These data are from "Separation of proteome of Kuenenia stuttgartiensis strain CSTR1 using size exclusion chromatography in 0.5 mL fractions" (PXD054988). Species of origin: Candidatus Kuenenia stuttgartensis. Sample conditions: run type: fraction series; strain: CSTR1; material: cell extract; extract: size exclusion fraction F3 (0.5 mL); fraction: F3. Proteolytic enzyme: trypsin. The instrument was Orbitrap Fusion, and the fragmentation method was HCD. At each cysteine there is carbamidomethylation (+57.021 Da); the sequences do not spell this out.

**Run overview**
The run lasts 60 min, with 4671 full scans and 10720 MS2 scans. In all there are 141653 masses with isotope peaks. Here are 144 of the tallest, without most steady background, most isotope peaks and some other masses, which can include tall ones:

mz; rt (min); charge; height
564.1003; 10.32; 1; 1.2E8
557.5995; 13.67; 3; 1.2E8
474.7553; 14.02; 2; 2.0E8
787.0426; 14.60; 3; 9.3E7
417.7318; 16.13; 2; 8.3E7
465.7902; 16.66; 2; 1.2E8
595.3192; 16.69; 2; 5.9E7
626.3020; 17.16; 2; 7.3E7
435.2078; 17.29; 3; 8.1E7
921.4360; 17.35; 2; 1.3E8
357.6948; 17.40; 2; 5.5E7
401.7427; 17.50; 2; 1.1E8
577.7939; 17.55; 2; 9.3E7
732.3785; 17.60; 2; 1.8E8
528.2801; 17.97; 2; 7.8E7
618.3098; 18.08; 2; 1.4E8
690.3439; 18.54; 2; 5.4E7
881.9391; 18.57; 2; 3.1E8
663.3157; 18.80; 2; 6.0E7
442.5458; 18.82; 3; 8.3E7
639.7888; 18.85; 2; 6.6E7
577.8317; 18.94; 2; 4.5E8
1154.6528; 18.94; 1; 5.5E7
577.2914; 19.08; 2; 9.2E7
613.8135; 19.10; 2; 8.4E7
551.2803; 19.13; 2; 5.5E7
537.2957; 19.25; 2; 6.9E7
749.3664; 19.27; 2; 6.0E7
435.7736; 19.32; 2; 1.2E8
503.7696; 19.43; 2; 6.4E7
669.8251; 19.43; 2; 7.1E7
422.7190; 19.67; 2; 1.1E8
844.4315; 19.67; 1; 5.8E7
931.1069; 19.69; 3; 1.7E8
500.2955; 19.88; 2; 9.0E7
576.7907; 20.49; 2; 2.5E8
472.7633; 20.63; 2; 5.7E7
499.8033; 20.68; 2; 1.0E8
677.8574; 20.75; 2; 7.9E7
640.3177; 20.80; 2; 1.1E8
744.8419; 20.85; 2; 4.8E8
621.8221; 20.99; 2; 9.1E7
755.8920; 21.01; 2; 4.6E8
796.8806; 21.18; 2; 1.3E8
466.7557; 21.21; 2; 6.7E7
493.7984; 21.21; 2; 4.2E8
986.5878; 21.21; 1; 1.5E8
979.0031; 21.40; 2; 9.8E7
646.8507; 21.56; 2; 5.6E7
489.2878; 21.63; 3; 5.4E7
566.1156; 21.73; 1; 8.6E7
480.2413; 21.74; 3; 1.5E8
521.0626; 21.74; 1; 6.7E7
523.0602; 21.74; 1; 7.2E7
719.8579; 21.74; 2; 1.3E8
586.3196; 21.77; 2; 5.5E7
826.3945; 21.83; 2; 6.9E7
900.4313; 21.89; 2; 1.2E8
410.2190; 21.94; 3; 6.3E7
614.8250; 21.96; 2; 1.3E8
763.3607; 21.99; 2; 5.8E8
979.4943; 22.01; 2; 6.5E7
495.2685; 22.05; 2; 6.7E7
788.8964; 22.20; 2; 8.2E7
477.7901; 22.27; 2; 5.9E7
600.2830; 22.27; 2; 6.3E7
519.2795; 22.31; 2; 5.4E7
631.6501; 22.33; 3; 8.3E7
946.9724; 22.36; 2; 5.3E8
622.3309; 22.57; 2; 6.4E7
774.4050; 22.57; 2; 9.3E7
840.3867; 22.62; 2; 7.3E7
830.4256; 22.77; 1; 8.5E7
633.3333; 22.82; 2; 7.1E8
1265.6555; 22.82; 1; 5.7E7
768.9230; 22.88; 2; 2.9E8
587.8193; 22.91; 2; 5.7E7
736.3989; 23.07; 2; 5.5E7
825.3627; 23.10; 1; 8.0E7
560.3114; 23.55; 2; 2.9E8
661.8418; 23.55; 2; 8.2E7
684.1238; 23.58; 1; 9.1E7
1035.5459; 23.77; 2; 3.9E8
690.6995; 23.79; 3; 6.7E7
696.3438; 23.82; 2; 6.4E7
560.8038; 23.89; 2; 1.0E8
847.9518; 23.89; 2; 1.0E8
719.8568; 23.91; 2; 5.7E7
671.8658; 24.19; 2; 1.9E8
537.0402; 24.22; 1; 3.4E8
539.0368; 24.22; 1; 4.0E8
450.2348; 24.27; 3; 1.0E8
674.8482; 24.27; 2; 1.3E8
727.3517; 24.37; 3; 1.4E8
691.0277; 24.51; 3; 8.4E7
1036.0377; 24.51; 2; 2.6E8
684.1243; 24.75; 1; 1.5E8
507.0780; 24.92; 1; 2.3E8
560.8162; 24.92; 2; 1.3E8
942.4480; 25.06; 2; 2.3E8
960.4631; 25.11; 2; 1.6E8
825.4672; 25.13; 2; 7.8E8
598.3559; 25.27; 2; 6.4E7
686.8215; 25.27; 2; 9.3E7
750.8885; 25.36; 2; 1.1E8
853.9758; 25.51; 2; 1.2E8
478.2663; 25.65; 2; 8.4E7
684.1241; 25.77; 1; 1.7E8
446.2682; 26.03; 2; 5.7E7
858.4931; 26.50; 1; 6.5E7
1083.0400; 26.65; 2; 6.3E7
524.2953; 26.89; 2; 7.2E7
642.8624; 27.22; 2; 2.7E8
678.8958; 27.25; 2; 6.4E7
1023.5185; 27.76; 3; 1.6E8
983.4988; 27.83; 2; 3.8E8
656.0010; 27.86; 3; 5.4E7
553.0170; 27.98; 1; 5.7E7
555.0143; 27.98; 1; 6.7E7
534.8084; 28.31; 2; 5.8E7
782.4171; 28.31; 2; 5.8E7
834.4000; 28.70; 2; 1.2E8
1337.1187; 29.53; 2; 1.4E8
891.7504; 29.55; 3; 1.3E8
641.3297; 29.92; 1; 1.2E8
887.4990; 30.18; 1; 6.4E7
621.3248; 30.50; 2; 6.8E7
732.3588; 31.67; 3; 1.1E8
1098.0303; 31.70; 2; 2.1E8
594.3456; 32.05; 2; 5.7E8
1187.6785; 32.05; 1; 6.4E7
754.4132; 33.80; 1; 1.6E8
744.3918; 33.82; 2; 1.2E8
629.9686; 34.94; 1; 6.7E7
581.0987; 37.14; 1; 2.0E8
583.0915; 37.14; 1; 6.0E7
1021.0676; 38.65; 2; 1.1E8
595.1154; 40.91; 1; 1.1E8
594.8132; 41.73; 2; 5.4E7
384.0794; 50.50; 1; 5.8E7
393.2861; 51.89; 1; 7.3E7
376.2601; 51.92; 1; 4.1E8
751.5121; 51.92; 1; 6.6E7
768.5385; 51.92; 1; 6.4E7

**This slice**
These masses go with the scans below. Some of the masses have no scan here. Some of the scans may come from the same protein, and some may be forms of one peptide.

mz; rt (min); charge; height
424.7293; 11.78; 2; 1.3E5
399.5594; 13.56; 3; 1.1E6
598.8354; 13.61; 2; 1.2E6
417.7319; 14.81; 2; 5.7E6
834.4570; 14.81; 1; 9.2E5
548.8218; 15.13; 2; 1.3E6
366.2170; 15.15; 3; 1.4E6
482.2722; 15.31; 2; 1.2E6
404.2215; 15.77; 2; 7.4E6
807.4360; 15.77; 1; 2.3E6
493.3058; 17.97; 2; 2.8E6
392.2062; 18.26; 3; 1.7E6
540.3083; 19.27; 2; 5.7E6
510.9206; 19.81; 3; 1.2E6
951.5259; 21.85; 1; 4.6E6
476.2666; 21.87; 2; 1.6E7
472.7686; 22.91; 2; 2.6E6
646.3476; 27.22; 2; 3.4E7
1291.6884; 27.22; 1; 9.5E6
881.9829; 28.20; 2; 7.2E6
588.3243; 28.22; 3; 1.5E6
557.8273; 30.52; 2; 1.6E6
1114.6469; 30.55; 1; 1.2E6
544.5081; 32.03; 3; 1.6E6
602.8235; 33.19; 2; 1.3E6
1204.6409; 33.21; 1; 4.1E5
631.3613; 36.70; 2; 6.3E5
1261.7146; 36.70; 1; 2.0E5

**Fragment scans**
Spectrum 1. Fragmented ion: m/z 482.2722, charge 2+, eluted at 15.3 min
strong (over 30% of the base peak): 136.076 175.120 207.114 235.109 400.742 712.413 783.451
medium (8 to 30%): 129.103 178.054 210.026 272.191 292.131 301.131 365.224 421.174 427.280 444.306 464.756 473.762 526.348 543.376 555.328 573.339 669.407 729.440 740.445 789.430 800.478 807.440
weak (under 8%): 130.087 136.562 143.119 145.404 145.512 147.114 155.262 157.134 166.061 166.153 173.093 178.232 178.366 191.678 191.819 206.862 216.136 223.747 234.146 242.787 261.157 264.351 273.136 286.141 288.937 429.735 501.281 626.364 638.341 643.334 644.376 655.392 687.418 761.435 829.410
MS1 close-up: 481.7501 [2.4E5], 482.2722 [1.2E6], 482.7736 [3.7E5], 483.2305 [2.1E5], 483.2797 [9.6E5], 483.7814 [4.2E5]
Proposed peptide: YAGEVIRR
Posterior probability: 99%
From: Large ribosomal subunit protein uL6 (rplF, Q1Q161, Kuenenia stuttgartiensis)
Annotated peaks: imm. Y (136.08), y1 (175.12), a2 (207.11), b2 (235.11), y4^2 (272.19), internal GEV (286.14), b3 (292.13), y6^2 (365.22), y7^2 (400.74), b4 (421.17), y3-NH3 (427.28), y3 (444.31), prec-NH3^2 (473.76), y4-NH3 (526.35), y4 (543.38), y5-NH3 (655.39), y6-NH3 (712.41), y6 (729.44), a7 (761.44), y7-NH3 (783.45), b7 (789.43), y7 (800.48)

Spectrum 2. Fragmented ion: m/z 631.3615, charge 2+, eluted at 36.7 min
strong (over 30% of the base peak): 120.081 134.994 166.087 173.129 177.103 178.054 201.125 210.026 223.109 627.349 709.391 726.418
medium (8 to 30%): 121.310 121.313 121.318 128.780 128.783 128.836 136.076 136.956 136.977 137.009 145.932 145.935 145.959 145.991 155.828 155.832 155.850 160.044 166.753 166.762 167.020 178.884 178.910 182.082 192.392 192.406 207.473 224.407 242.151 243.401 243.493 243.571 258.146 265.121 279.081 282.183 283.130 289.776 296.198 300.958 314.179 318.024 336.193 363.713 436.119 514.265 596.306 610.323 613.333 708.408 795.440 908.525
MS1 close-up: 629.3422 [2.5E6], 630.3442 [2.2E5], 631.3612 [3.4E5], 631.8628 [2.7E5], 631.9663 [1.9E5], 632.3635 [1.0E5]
Proposed peptide: IQGNTLVLSLGF
Posterior probability: 99%
From: Large ribosomal subunit protein uL6 (rplF, Q1Q161, Kuenenia stuttgartiensis)
Annotated peaks: imm. F (120.08), y1 (166.09), y2 (223.11), b2 (242.15), internal SLG (258.15), y3 (336.19), b5 (514.27), b6-NH3 (610.32), b6 (627.35), b7-H2O (708.41), b7-NH3 (709.39), b7 (726.42), b9-H2O (908.53)

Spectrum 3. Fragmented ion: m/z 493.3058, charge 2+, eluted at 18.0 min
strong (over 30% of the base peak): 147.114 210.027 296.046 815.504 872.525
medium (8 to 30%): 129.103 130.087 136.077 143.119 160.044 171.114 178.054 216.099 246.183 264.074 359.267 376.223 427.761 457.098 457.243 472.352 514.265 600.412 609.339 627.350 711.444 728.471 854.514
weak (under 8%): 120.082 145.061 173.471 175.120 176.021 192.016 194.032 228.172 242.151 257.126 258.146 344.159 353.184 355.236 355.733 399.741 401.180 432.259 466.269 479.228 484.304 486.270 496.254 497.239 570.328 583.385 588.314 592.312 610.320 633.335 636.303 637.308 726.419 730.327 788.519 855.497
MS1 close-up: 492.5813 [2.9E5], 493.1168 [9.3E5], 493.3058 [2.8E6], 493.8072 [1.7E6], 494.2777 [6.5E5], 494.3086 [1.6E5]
Proposed peptide: LGSQQIIVK
Posterior probability: 99%
From: Large ribosomal subunit protein uL6 (rplF, Q1Q161, Kuenenia stuttgartiensis)
Annotated peaks: y1-H2O (129.10), y1-NH3 (130.09), a2 (143.12), internal GS (145.06), y1 (147.11), b2 (171.11), internal SQ (216.10), y2-H2O (228.17), internal QI (242.15), y2 (246.18), internal QQ (257.13), b3 (258.15), internal SQQ (344.16), internal QII (355.24), y3 (359.27), y7-NH3^2 (399.74), internal GSQQ (401.18), y8-H2O^2 (427.76), internal SQQI (457.24), y4 (472.35), prec-H2O^2 (484.30), a5 (486.27), b5-H2O (496.25), b5-NH3 (497.24), b5 (514.27), y5-NH3 (583.39), y5 (600.41), b6-H2O (609.34), b6-NH3 (610.32), b6 (627.35), y6-NH3 (711.44), y6 (728.47), y7 (815.50), y8-H2O (854.51), y8-NH3 (855.50), y8 (872.53)

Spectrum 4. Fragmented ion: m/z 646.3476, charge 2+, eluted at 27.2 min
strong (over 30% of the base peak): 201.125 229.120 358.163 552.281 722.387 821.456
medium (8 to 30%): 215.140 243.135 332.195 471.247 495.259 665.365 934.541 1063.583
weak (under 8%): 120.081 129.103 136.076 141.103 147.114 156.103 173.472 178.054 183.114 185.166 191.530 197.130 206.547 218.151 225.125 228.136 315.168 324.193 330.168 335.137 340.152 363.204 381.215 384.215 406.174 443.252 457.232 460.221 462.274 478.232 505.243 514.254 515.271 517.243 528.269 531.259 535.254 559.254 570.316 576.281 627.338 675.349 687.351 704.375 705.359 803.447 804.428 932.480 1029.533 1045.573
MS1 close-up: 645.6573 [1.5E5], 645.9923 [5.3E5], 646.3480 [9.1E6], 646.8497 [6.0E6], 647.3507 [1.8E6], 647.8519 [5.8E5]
Proposed peptide: DIEIVGLGYNAK
Posterior probability: 99%
From: Large ribosomal subunit protein uL6 (rplF, Q1Q161, Kuenenia stuttgartiensis)
Annotated peaks: y1-H2O (129.10), imm. Y (136.08), y1 (147.11), a2 (201.13), internal IE-CO (215.14), y2 (218.15), internal IE-H2O (225.13), internal GLG (228.14), b2 (229.12), internal IE (243.14), y3-NH3 (315.17), a3 (330.17), y3 (332.20), internal GYN (335.14), b3-H2O (340.15), b3 (358.16), internal GYNA (406.17), a4 (443.25), b4 (471.25), y4-NH3 (478.23), y4 (495.26), y5-NH3 (535.25), y5 (552.28), b5 (570.32), b6 (627.34), y6 (665.37), y7-NH3 (705.36), y7 (722.39), y8-NH3 (804.43), y8 (821.46), y9 (934.54), y10-H2O (1045.57), y10 (1063.58)

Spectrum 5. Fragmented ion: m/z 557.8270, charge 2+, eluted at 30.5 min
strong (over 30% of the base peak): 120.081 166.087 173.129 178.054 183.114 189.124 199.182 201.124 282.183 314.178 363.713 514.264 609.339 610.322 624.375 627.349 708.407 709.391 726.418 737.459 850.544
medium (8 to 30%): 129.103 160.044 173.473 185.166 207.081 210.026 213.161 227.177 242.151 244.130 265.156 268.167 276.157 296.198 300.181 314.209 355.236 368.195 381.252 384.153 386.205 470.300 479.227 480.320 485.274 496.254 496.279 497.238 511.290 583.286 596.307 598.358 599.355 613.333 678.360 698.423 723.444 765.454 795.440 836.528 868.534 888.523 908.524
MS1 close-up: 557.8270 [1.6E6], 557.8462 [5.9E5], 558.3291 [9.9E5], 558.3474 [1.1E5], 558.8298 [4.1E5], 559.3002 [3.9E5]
Against scan 2, the neutral mass is about 147.07 Da lighter. Shared peaks include scan 2's b2, b5, b6 and b7. Moved by the same mass: scan 2's y3 to 189.12 (y2 here).
Proposed peptide: IQGNTLVLSLG
Posterior probability: 98%
From: Large ribosomal subunit protein uL6 (rplF, Q1Q161, Kuenenia stuttgartiensis)
Annotated peaks: y2 (189.12), b2 (242.15), y3 (276.16), internal TLV-H2O (296.20), internal TLV (314.21), internal GNTL (386.21), y5-H2O (470.30), b5-H2O (496.25), b5-NH3 (497.24), b5 (514.26), a6 (599.36), b6-H2O (609.34), b6-NH3 (610.32), b6 (627.35), a7 (698.42), b7-H2O (708.41), b7-NH3 (709.39), b7 (726.42), b9-H2O (908.52)

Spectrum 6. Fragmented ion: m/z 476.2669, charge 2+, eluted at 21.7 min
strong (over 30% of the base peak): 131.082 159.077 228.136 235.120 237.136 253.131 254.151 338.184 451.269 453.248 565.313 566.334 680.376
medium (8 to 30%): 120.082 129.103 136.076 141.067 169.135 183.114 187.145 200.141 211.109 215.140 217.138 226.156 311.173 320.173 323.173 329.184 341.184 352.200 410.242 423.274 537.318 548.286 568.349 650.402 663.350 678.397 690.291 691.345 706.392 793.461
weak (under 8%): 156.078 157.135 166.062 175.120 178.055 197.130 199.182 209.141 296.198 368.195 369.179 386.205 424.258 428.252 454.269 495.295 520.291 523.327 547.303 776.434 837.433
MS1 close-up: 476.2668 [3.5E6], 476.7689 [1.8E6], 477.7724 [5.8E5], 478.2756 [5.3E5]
Proposed peptide: GTLNLTVHP
Posterior probability: 99%
From: Large ribosomal subunit protein uL6 (rplF, Q1Q161, Kuenenia stuttgartiensis)
Annotated peaks: a2 (131.08), b2-H2O (141.07), b2 (159.08), internal TL-CO (187.15), internal TL-H2O (197.13), internal LN-CO (200.14), internal VH-CO (209.14), internal TL (215.14), internal LN (228.14), y2-H2O (235.12), internal VH (237.14), y2 (253.13), b3-H2O (254.15), internal TLN-H2O (311.17), internal TVH-H2O (320.17), internal TLN (329.18), internal TVH (338.18), y3 (352.20), b4-H2O (368.20), b4-NH3 (369.18), b4 (386.21), internal NLTV (428.25), internal LTVH (451.27), y4 (453.25), y5 (566.33), y6-NH3 (663.35), y6 (680.38), y7-NH3 (776.43), y7 (793.46)

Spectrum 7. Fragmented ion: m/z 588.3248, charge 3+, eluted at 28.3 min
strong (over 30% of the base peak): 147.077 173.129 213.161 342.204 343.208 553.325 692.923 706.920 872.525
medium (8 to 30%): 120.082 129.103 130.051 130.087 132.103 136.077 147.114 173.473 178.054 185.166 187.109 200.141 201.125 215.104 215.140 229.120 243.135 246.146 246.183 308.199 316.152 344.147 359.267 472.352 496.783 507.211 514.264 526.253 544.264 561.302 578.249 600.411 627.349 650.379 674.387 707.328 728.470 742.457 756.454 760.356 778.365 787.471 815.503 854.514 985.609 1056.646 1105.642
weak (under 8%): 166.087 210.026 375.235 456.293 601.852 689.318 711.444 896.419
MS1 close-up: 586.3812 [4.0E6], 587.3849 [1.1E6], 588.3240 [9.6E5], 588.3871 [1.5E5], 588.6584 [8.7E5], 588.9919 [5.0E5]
Against scan 3, the neutral mass is about 777.36 Da heavier. The peaks in common include that scan's y1, y2, y3, y4, y5, y6, y7 and y8.
Proposed peptide: SIDVEYALGSQQIIVK
Posterior probability: 99%
From: Large ribosomal subunit protein uL6 (rplF, Q1Q161, Kuenenia stuttgartiensis)
Annotated peaks: y1-H2O (129.10), y1-NH3 (130.09), imm. Y (136.08), y1 (147.11), a2 (173.13), internal IV-CO (185.17), internal DV-CO (187.11), b2 (201.13), internal IV (213.16), internal DV (215.10), internal ID (229.12), y2 (246.18), b3 (316.15), internal DVE (344.15), y3 (359.27), y4 (472.35), internal DVEY (507.21), b5-H2O (526.25), b5 (544.26), y5 (600.41), b6-H2O (689.32), b6 (707.33), y6-NH3 (711.44), y6 (728.47), b7-H2O (760.36), b7 (778.37), y7 (815.50), y8-H2O (854.51), y8 (872.53), y9 (985.61), y10 (1056.65)

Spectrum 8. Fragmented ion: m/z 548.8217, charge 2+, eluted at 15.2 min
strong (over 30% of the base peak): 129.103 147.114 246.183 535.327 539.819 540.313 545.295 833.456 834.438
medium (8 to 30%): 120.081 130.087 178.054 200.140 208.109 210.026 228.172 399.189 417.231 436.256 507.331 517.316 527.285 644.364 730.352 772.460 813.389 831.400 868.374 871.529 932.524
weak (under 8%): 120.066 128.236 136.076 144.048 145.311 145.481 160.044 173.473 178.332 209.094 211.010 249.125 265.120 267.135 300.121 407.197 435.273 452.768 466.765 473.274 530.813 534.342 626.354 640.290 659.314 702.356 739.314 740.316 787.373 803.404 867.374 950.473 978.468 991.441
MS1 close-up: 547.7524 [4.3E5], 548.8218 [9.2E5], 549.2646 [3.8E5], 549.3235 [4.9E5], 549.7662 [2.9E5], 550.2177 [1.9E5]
Proposed peptide: QPVKVPSDVK
Posterior probability: 99%
From: Large ribosomal subunit protein uL6 (rplF, Q1Q161, Kuenenia stuttgartiensis)
Annotated peaks: y1-H2O (129.10), y1-NH3 (130.09), y1 (147.11), b2-H2O (208.11), b2-NH3 (209.09), y2-H2O (228.17), y2 (246.18), internal PSD (300.12), internal VPSD (399.19), b8-H2O^2 (417.23), b4-H2O (435.27), b4-NH3 (436.26), b9-H2O^2 (466.77), y5-H2O (527.29), b5-H2O (534.34), b5-NH3 (535.33), prec-H2O^2 (539.82), prec-NH3^2 (540.31), y5 (545.30), y6-H2O (626.35), y6 (644.36), y7 (772.46), b8-H2O (833.46), b8-NH3 (834.44), y8 (871.53), b9-H2O (932.52)

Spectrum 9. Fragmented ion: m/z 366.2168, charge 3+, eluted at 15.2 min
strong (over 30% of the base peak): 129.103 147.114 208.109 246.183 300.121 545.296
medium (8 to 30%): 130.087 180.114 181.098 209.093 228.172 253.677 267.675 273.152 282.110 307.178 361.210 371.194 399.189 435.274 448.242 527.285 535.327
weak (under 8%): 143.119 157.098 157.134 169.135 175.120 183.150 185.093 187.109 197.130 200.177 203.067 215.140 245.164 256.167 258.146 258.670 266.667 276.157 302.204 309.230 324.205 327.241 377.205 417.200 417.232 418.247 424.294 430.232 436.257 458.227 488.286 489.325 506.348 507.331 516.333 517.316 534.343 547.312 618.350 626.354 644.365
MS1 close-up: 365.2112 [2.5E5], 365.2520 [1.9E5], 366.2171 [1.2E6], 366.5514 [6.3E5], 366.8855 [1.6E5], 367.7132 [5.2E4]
The same neutral mass as scan 8, in a different charge state and at about the same time. The peaks in common include scan 8's y1, y2, y5 and y6.
Proposed peptide: QPVKVPSDVK
Posterior probability: 99%
From: Large ribosomal subunit protein uL6 (rplF, Q1Q161, Kuenenia stuttgartiensis)
Annotated peaks: y1-H2O (129.10), y1-NH3 (130.09), y1 (147.11), internal PS-CO (157.10), internal PV-CO (169.14), internal PS (185.09), internal PV (197.13), internal SD (203.07), b2-H2O (208.11), b2-NH3 (209.09), y2-H2O (228.17), y2 (246.18), b5-H2O^2 (267.68), y5^2 (273.15), internal PSD-H2O (282.11), internal PSD (300.12), b3-H2O (307.18), internal VKV (327.24), y3 (361.21), internal VPSD (399.19), b8-H2O^2 (417.23), internal PVKV (424.29), y4-H2O (430.23), b4-H2O (435.27), b4-NH3 (436.26), y4 (448.24), y5-H2O (527.29), b5-H2O (534.34), b5-NH3 (535.33), y5 (545.30), y6-H2O (626.35), y6 (644.37)

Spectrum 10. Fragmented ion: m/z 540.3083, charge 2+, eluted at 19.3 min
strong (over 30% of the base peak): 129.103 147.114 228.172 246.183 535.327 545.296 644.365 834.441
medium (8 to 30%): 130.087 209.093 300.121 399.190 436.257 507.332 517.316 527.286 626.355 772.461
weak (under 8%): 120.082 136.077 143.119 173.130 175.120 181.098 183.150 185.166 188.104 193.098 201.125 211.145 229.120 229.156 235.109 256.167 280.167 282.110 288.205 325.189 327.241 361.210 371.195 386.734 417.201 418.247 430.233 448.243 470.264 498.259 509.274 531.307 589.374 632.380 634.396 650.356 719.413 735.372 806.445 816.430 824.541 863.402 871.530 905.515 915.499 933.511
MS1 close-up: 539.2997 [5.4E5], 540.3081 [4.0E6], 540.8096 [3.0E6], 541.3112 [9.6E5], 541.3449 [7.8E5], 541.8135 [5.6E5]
Compared with scan 9, the neutral mass is about 17.03 Da lighter. The peaks in common include scan 9's y1, y2, y3, y4, y5 and y6.
Proposed peptide: [Gln->pyro-Glu]-QPVKVPSDVK
Posterior probability: 99%
From: Large ribosomal subunit protein uL6 (rplF, Q1Q161, Kuenenia stuttgartiensis)
Annotated peaks: y1-H2O (129.10), y1-NH3 (130.09), y1 (147.11), a2 (181.10), b2 (209.09), y2-H2O (228.17), y2-NH3 (229.16), y2 (246.18), a3 (280.17), internal PSD-H2O (282.11), internal PSD (300.12), internal VKV (327.24), y3 (361.21), y7^2 (386.73), internal VPSD (399.19), b4-H2O (418.25), y4-H2O (430.23), b4 (436.26), y4 (448.24), a5 (507.33), b5-H2O (517.32), y5-H2O (527.29), prec-H2O^2 (531.31), b5 (535.33), y5 (545.30), y6-H2O (626.36), b6 (632.38), y6 (644.37), b7 (719.41), y7 (772.46), a8 (806.45), b8-H2O (816.43), b8 (834.44), y8 (871.53), a9 (905.52), b9-H2O (915.50), b9 (933.51)

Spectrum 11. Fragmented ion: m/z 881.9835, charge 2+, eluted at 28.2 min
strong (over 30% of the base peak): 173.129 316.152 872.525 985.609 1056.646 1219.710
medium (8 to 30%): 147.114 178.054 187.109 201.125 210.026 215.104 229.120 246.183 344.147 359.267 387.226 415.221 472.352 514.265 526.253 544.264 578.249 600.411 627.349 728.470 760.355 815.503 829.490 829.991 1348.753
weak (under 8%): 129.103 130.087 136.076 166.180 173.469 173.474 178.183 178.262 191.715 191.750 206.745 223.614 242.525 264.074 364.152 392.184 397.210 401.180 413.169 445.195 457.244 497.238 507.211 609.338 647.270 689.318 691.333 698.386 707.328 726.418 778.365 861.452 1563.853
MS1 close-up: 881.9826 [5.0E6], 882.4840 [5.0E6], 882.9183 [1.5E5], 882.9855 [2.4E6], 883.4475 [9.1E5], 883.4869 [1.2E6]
Same neutral mass as scan 7, in a different charge state and at about the same time. Shared peaks include scan 7's y3, y4, y5, y6, y7, y8, y9 and y10.
Proposed peptide: SIDVEYALGSQQIIVK
Posterior probability: 99%
From: Large ribosomal subunit protein uL6 (rplF, Q1Q161, Kuenenia stuttgartiensis)
Annotated peaks: y1-H2O (129.10), y1-NH3 (130.09), imm. Y (136.08), y1 (147.11), a2 (173.13), internal DV-CO (187.11), b2 (201.13), internal DV (215.10), internal ID (229.12), y2 (246.18), b3 (316.15), internal DVE (344.15), y3 (359.27), internal EYA (364.15), a4 (387.23), internal VEY (392.18), b4-H2O (397.21), internal GSQQ (401.18), b4 (415.22), internal SQQI (457.24), y4 (472.35), internal DVEY (507.21), b5-H2O (526.25), b5 (544.26), y5 (600.41), b6-H2O (689.32), b6 (707.33), y6 (728.47), b7-H2O (760.36), b7 (778.37), y7 (815.50), y8 (872.53), y9 (985.61), y10 (1056.65), y11 (1219.71), y12 (1348.75)

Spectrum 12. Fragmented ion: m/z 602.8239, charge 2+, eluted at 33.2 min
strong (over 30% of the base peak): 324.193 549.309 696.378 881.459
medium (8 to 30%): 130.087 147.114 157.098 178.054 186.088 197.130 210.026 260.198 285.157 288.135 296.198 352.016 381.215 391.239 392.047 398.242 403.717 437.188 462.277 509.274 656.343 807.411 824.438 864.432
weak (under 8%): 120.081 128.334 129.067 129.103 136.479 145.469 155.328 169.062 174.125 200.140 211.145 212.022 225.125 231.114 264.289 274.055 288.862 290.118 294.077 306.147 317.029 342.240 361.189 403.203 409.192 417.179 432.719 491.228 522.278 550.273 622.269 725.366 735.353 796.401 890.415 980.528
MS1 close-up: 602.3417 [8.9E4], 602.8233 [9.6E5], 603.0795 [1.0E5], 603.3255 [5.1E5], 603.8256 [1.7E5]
Proposed peptide: [Gln->pyro-Glu]-QLVGQFSAMIK
Posterior probability: 99%
From: Large ribosomal subunit protein uL6 (rplF, Q1Q161, Kuenenia stuttgartiensis)
Annotated peaks: imm. F (120.08), y1-H2O (129.10), y1-NH3 (130.09), y1 (147.11), internal VG (157.10), internal GQ (186.09), a2 (197.13), b2 (225.13), y2 (260.20), internal VGQ (285.16), internal FSA-H2O (288.14), internal SAM (290.12), a3 (296.20), internal FSA (306.15), b3 (324.19), b4 (381.22), y3 (391.24), internal LVGQ (398.24), internal SAMI (403.20), y7-H2O^2 (403.72), y8-NH3^2 (432.72), internal FSAM (437.19), y4 (462.28), b5 (509.27), y5 (549.31), b6 (656.34), y6 (696.38), b7-H2O (725.37), b8-H2O (796.40), y7-NH3 (807.41), y7 (824.44), y8-NH3 (864.43), y8 (881.46), y9 (980.53)

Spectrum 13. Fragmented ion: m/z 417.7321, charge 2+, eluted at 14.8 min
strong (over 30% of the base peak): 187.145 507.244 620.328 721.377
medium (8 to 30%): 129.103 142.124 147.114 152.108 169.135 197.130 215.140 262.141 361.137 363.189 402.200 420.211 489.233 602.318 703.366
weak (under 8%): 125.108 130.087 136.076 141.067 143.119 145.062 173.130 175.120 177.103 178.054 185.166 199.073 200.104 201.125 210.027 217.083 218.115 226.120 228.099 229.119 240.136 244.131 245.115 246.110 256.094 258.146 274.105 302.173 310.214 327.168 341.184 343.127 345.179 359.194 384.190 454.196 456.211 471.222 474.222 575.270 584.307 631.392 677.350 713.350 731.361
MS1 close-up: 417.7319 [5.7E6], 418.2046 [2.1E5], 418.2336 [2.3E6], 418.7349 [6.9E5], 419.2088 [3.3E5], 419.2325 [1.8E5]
Proposed peptide: LTISGTDK
Posterior probability: 99%
From: Large ribosomal subunit protein uL6 (rplF, Q1Q161, Kuenenia stuttgartiensis)
Annotated peaks: y1-H2O (129.10), y1-NH3 (130.09), internal SG (145.06), y1 (147.11), internal IS-CO (173.13), a2 (187.15), b2-H2O (197.13), internal TD-H2O (199.07), internal IS (201.13), b2 (215.14), internal TD (217.08), internal SGT-H2O (228.10), internal ISG-H2O (240.14), y2-H2O (244.13), y2-NH3 (245.12), internal SGT (246.11), internal GTD-H2O (256.09), internal ISG (258.15), y2 (262.14), internal GTD (274.11), internal TIS (302.17), b3-H2O (310.21), y3-H2O (345.18), internal TISG (359.19), internal SGTD (361.14), y3 (363.19), y4-H2O (402.20), y4 (420.21), y5-H2O (489.23), y5 (507.24), y6-H2O (602.32), y6 (620.33), y7-H2O (703.37), y7 (721.38)

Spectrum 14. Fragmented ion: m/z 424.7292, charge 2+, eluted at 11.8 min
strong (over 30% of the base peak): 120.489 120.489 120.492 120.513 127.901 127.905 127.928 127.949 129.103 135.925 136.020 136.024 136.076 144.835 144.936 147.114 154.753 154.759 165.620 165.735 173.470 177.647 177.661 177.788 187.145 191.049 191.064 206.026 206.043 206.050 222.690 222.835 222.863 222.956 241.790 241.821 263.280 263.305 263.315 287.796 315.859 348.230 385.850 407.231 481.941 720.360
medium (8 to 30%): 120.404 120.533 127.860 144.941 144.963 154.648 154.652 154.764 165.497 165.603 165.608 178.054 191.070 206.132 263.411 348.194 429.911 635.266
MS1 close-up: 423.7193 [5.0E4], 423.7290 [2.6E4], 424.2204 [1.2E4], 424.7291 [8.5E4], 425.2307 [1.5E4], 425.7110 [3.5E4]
Proposed peptide: not identified

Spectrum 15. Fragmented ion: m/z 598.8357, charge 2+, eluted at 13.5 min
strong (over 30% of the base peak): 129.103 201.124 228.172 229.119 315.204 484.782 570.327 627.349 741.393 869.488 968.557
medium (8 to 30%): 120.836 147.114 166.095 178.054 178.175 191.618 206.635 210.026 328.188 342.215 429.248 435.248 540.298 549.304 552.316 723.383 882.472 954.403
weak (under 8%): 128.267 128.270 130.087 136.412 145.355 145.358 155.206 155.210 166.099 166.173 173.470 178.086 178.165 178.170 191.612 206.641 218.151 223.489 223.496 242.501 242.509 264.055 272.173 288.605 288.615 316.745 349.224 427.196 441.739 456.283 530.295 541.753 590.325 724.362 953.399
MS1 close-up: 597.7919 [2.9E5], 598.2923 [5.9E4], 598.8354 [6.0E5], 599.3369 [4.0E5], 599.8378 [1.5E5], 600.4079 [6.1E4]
Proposed peptide: VEVKNPTNPAK
Posterior probability: 99%
From: Large ribosomal subunit protein uL6 (rplF, Q1Q161, Kuenenia stuttgartiensis)
Annotated peaks: y1-H2O (129.10), y1-NH3 (130.09), y1 (147.11), a2 (201.12), y2 (218.15), internal VK (228.17), b2 (229.12), y3 (315.20), b3 (328.19), internal VKN (342.22), internal NPTN (427.20), y4 (429.25), y8^2 (435.25), b8^2 (441.74), b4 (456.28), y9^2 (484.78), y5 (530.30), y10-H2O^2 (540.30), y10^2 (549.30), b5-H2O (552.32), b5 (570.33), prec-NH3^2 (590.33), y6 (627.35), y7-H2O (723.38), y7-NH3 (724.36), y7 (741.39), y8 (869.49), b8 (882.47), y9 (968.56)

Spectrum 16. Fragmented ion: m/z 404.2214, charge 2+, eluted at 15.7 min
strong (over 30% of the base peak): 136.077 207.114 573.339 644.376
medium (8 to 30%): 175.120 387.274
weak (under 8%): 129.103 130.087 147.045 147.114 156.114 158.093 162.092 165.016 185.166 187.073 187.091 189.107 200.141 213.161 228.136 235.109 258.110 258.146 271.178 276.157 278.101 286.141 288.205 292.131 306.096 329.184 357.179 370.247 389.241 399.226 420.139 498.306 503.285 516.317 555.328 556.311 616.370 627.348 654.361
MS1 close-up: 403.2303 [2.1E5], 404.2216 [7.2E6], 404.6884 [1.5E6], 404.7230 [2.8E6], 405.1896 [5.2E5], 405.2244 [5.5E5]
Compared with scan 1, this peptide measures about 156.10 Da lighter. Recurring here: scan 1's b2, b3 and y1. Shifted by that mass: that scan's y3 to 288.21 (y2 here), y4 to 387.27 (y3 here), y6 to 573.34 (y5 here), y7 to 644.38 (y6 here).
Proposed peptide: YAGEVIR
Posterior probability: 99%
From: Large ribosomal subunit protein uL6 (rplF, Q1Q161, Kuenenia stuttgartiensis)
Annotated peaks: imm. Y (136.08), y1-NH3 (158.09), y1 (175.12), internal VI-CO (185.17), internal GE (187.07), a2 (207.11), internal VI (213.16), b2 (235.11), internal AGE (258.11), y2-NH3 (271.18), internal GEV (286.14), y2 (288.21), b3 (292.13), internal AGEV (357.18), y3-NH3 (370.25), y3 (387.27), internal GEVI (399.23), y4-H2O (498.31), y4 (516.32), y5-H2O (555.33), y5-NH3 (556.31), y5 (573.34), y6-NH3 (627.35), y6 (644.38)

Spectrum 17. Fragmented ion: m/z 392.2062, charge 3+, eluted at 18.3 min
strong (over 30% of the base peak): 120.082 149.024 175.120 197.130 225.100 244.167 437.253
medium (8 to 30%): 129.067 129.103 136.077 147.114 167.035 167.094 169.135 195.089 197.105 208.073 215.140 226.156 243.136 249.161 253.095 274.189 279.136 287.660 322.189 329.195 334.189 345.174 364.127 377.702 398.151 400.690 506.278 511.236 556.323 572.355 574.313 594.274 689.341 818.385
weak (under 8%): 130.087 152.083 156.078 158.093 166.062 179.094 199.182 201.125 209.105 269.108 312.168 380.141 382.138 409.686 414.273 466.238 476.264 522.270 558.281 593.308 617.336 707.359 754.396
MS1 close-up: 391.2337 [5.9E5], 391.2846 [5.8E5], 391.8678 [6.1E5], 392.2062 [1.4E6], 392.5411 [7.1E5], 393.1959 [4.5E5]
Proposed peptide: SHPVHMEIPK
Posterior probability: 99%
From: Large ribosomal subunit protein uL6 (rplF, Q1Q161, Kuenenia stuttgartiensis)
Annotated peaks: y1-H2O (129.10), y1-NH3 (130.09), y1 (147.11), a2 (197.11), b2 (225.10), y2-H2O (226.16), y2 (244.17), y6^2 (377.70), b7^2 (409.69), b5 (558.28), y5 (617.34), y6 (754.40)

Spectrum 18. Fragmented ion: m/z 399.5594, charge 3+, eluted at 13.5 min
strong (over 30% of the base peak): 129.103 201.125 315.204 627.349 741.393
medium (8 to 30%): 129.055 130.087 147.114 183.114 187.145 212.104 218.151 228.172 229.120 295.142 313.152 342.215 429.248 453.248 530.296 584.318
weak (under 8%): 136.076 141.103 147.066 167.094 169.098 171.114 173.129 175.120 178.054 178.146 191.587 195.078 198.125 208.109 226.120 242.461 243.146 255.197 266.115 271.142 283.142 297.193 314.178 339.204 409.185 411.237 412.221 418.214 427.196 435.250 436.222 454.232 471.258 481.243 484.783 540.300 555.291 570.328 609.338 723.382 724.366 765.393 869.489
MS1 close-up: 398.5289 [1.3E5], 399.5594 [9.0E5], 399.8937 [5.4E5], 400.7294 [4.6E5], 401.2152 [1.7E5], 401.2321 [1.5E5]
The same neutral mass as scan 15, at another charge and at about the same time. Recurring here: scan 15's y3, y4, y5, y6, y7, y8, y8^2 and y9^2.
Proposed peptide: VEVKNPTNPAK
Posterior probability: 99%
From: Large ribosomal subunit protein uL6 (rplF, Q1Q161, Kuenenia stuttgartiensis)
Annotated peaks: y1-H2O (129.10), y1-NH3 (130.09), internal PA-CO (141.10), y1 (147.11), internal PA (169.10), a2 (201.13), internal NP (212.10), y2 (218.15), internal VK (228.17), b2 (229.12), internal KN (243.15), internal NPA (283.14), internal NPT-H2O (295.14), y3-H2O (297.19), internal NPT (313.15), y6^2 (314.18), y3 (315.20), internal VKN (342.22), y4-H2O (411.24), y4-NH3 (412.22), internal NPTN (427.20), y4 (429.25), y8^2 (435.25), internal EVKN (471.26), internal PTNPA (481.24), y9^2 (484.78), y5 (530.30), y10-H2O^2 (540.30), b5 (570.33), y6-H2O (609.34), y6 (627.35), y7-H2O (723.38), y7-NH3 (724.37), y7 (741.39), y8 (869.49)

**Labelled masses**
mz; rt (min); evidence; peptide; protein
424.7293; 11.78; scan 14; unlabelled; -
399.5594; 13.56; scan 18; VEVKNPTNPAK; rplF
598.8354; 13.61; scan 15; VEVKNPTNPAK; rplF
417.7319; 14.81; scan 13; LTISGTDK; rplF
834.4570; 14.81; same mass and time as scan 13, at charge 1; LTISGTDK; rplF
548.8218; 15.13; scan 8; QPVKVPSDVK; rplF
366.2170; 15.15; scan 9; QPVKVPSDVK; rplF
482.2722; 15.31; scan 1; YAGEVIRR; rplF
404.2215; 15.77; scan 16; YAGEVIR; rplF
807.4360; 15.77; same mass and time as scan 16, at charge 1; YAGEVIR; rplF
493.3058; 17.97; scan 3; LGSQQIIVK; rplF
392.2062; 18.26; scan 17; SHPVHMEIPK; rplF
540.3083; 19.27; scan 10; [Gln->pyro-Glu]-QPVKVPSDVK; rplF
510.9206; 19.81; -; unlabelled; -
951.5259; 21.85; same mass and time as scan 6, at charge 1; GTLNLTVHP; rplF
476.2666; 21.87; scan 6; GTLNLTVHP; rplF
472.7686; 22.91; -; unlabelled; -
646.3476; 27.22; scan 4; DIEIVGLGYNAK; rplF
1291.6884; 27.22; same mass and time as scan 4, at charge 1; DIEIVGLGYNAK; rplF
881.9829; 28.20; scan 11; SIDVEYALGSQQIIVK; rplF
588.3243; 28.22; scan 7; SIDVEYALGSQQIIVK; rplF
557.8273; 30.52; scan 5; IQGNTLVLSLG; rplF
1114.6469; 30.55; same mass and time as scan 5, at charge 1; IQGNTLVLSLG; rplF
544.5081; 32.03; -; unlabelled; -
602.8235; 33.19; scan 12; [Gln->pyro-Glu]-QLVGQFSAMIK; rplF
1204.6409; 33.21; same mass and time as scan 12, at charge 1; [Gln->pyro-Glu]-QLVGQFSAMIK; rplF
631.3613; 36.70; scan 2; IQGNTLVLSLGF; rplF
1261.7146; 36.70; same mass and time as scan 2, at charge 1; IQGNTLVLSLGF; rplF

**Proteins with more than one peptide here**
- Scans 1, 2, 3, 4, 5, 6, 7, 8, 9, 10, 11, 12, 13, 15, 16, 17 and 18: 13 peptides of Large ribosomal subunit protein uL6 (rplF, Q1Q161, Kuenenia stuttgartiensis). These scans cover residues 7-16, 31-55, 88-121, 125-154 and 169-176 of its 186 residues.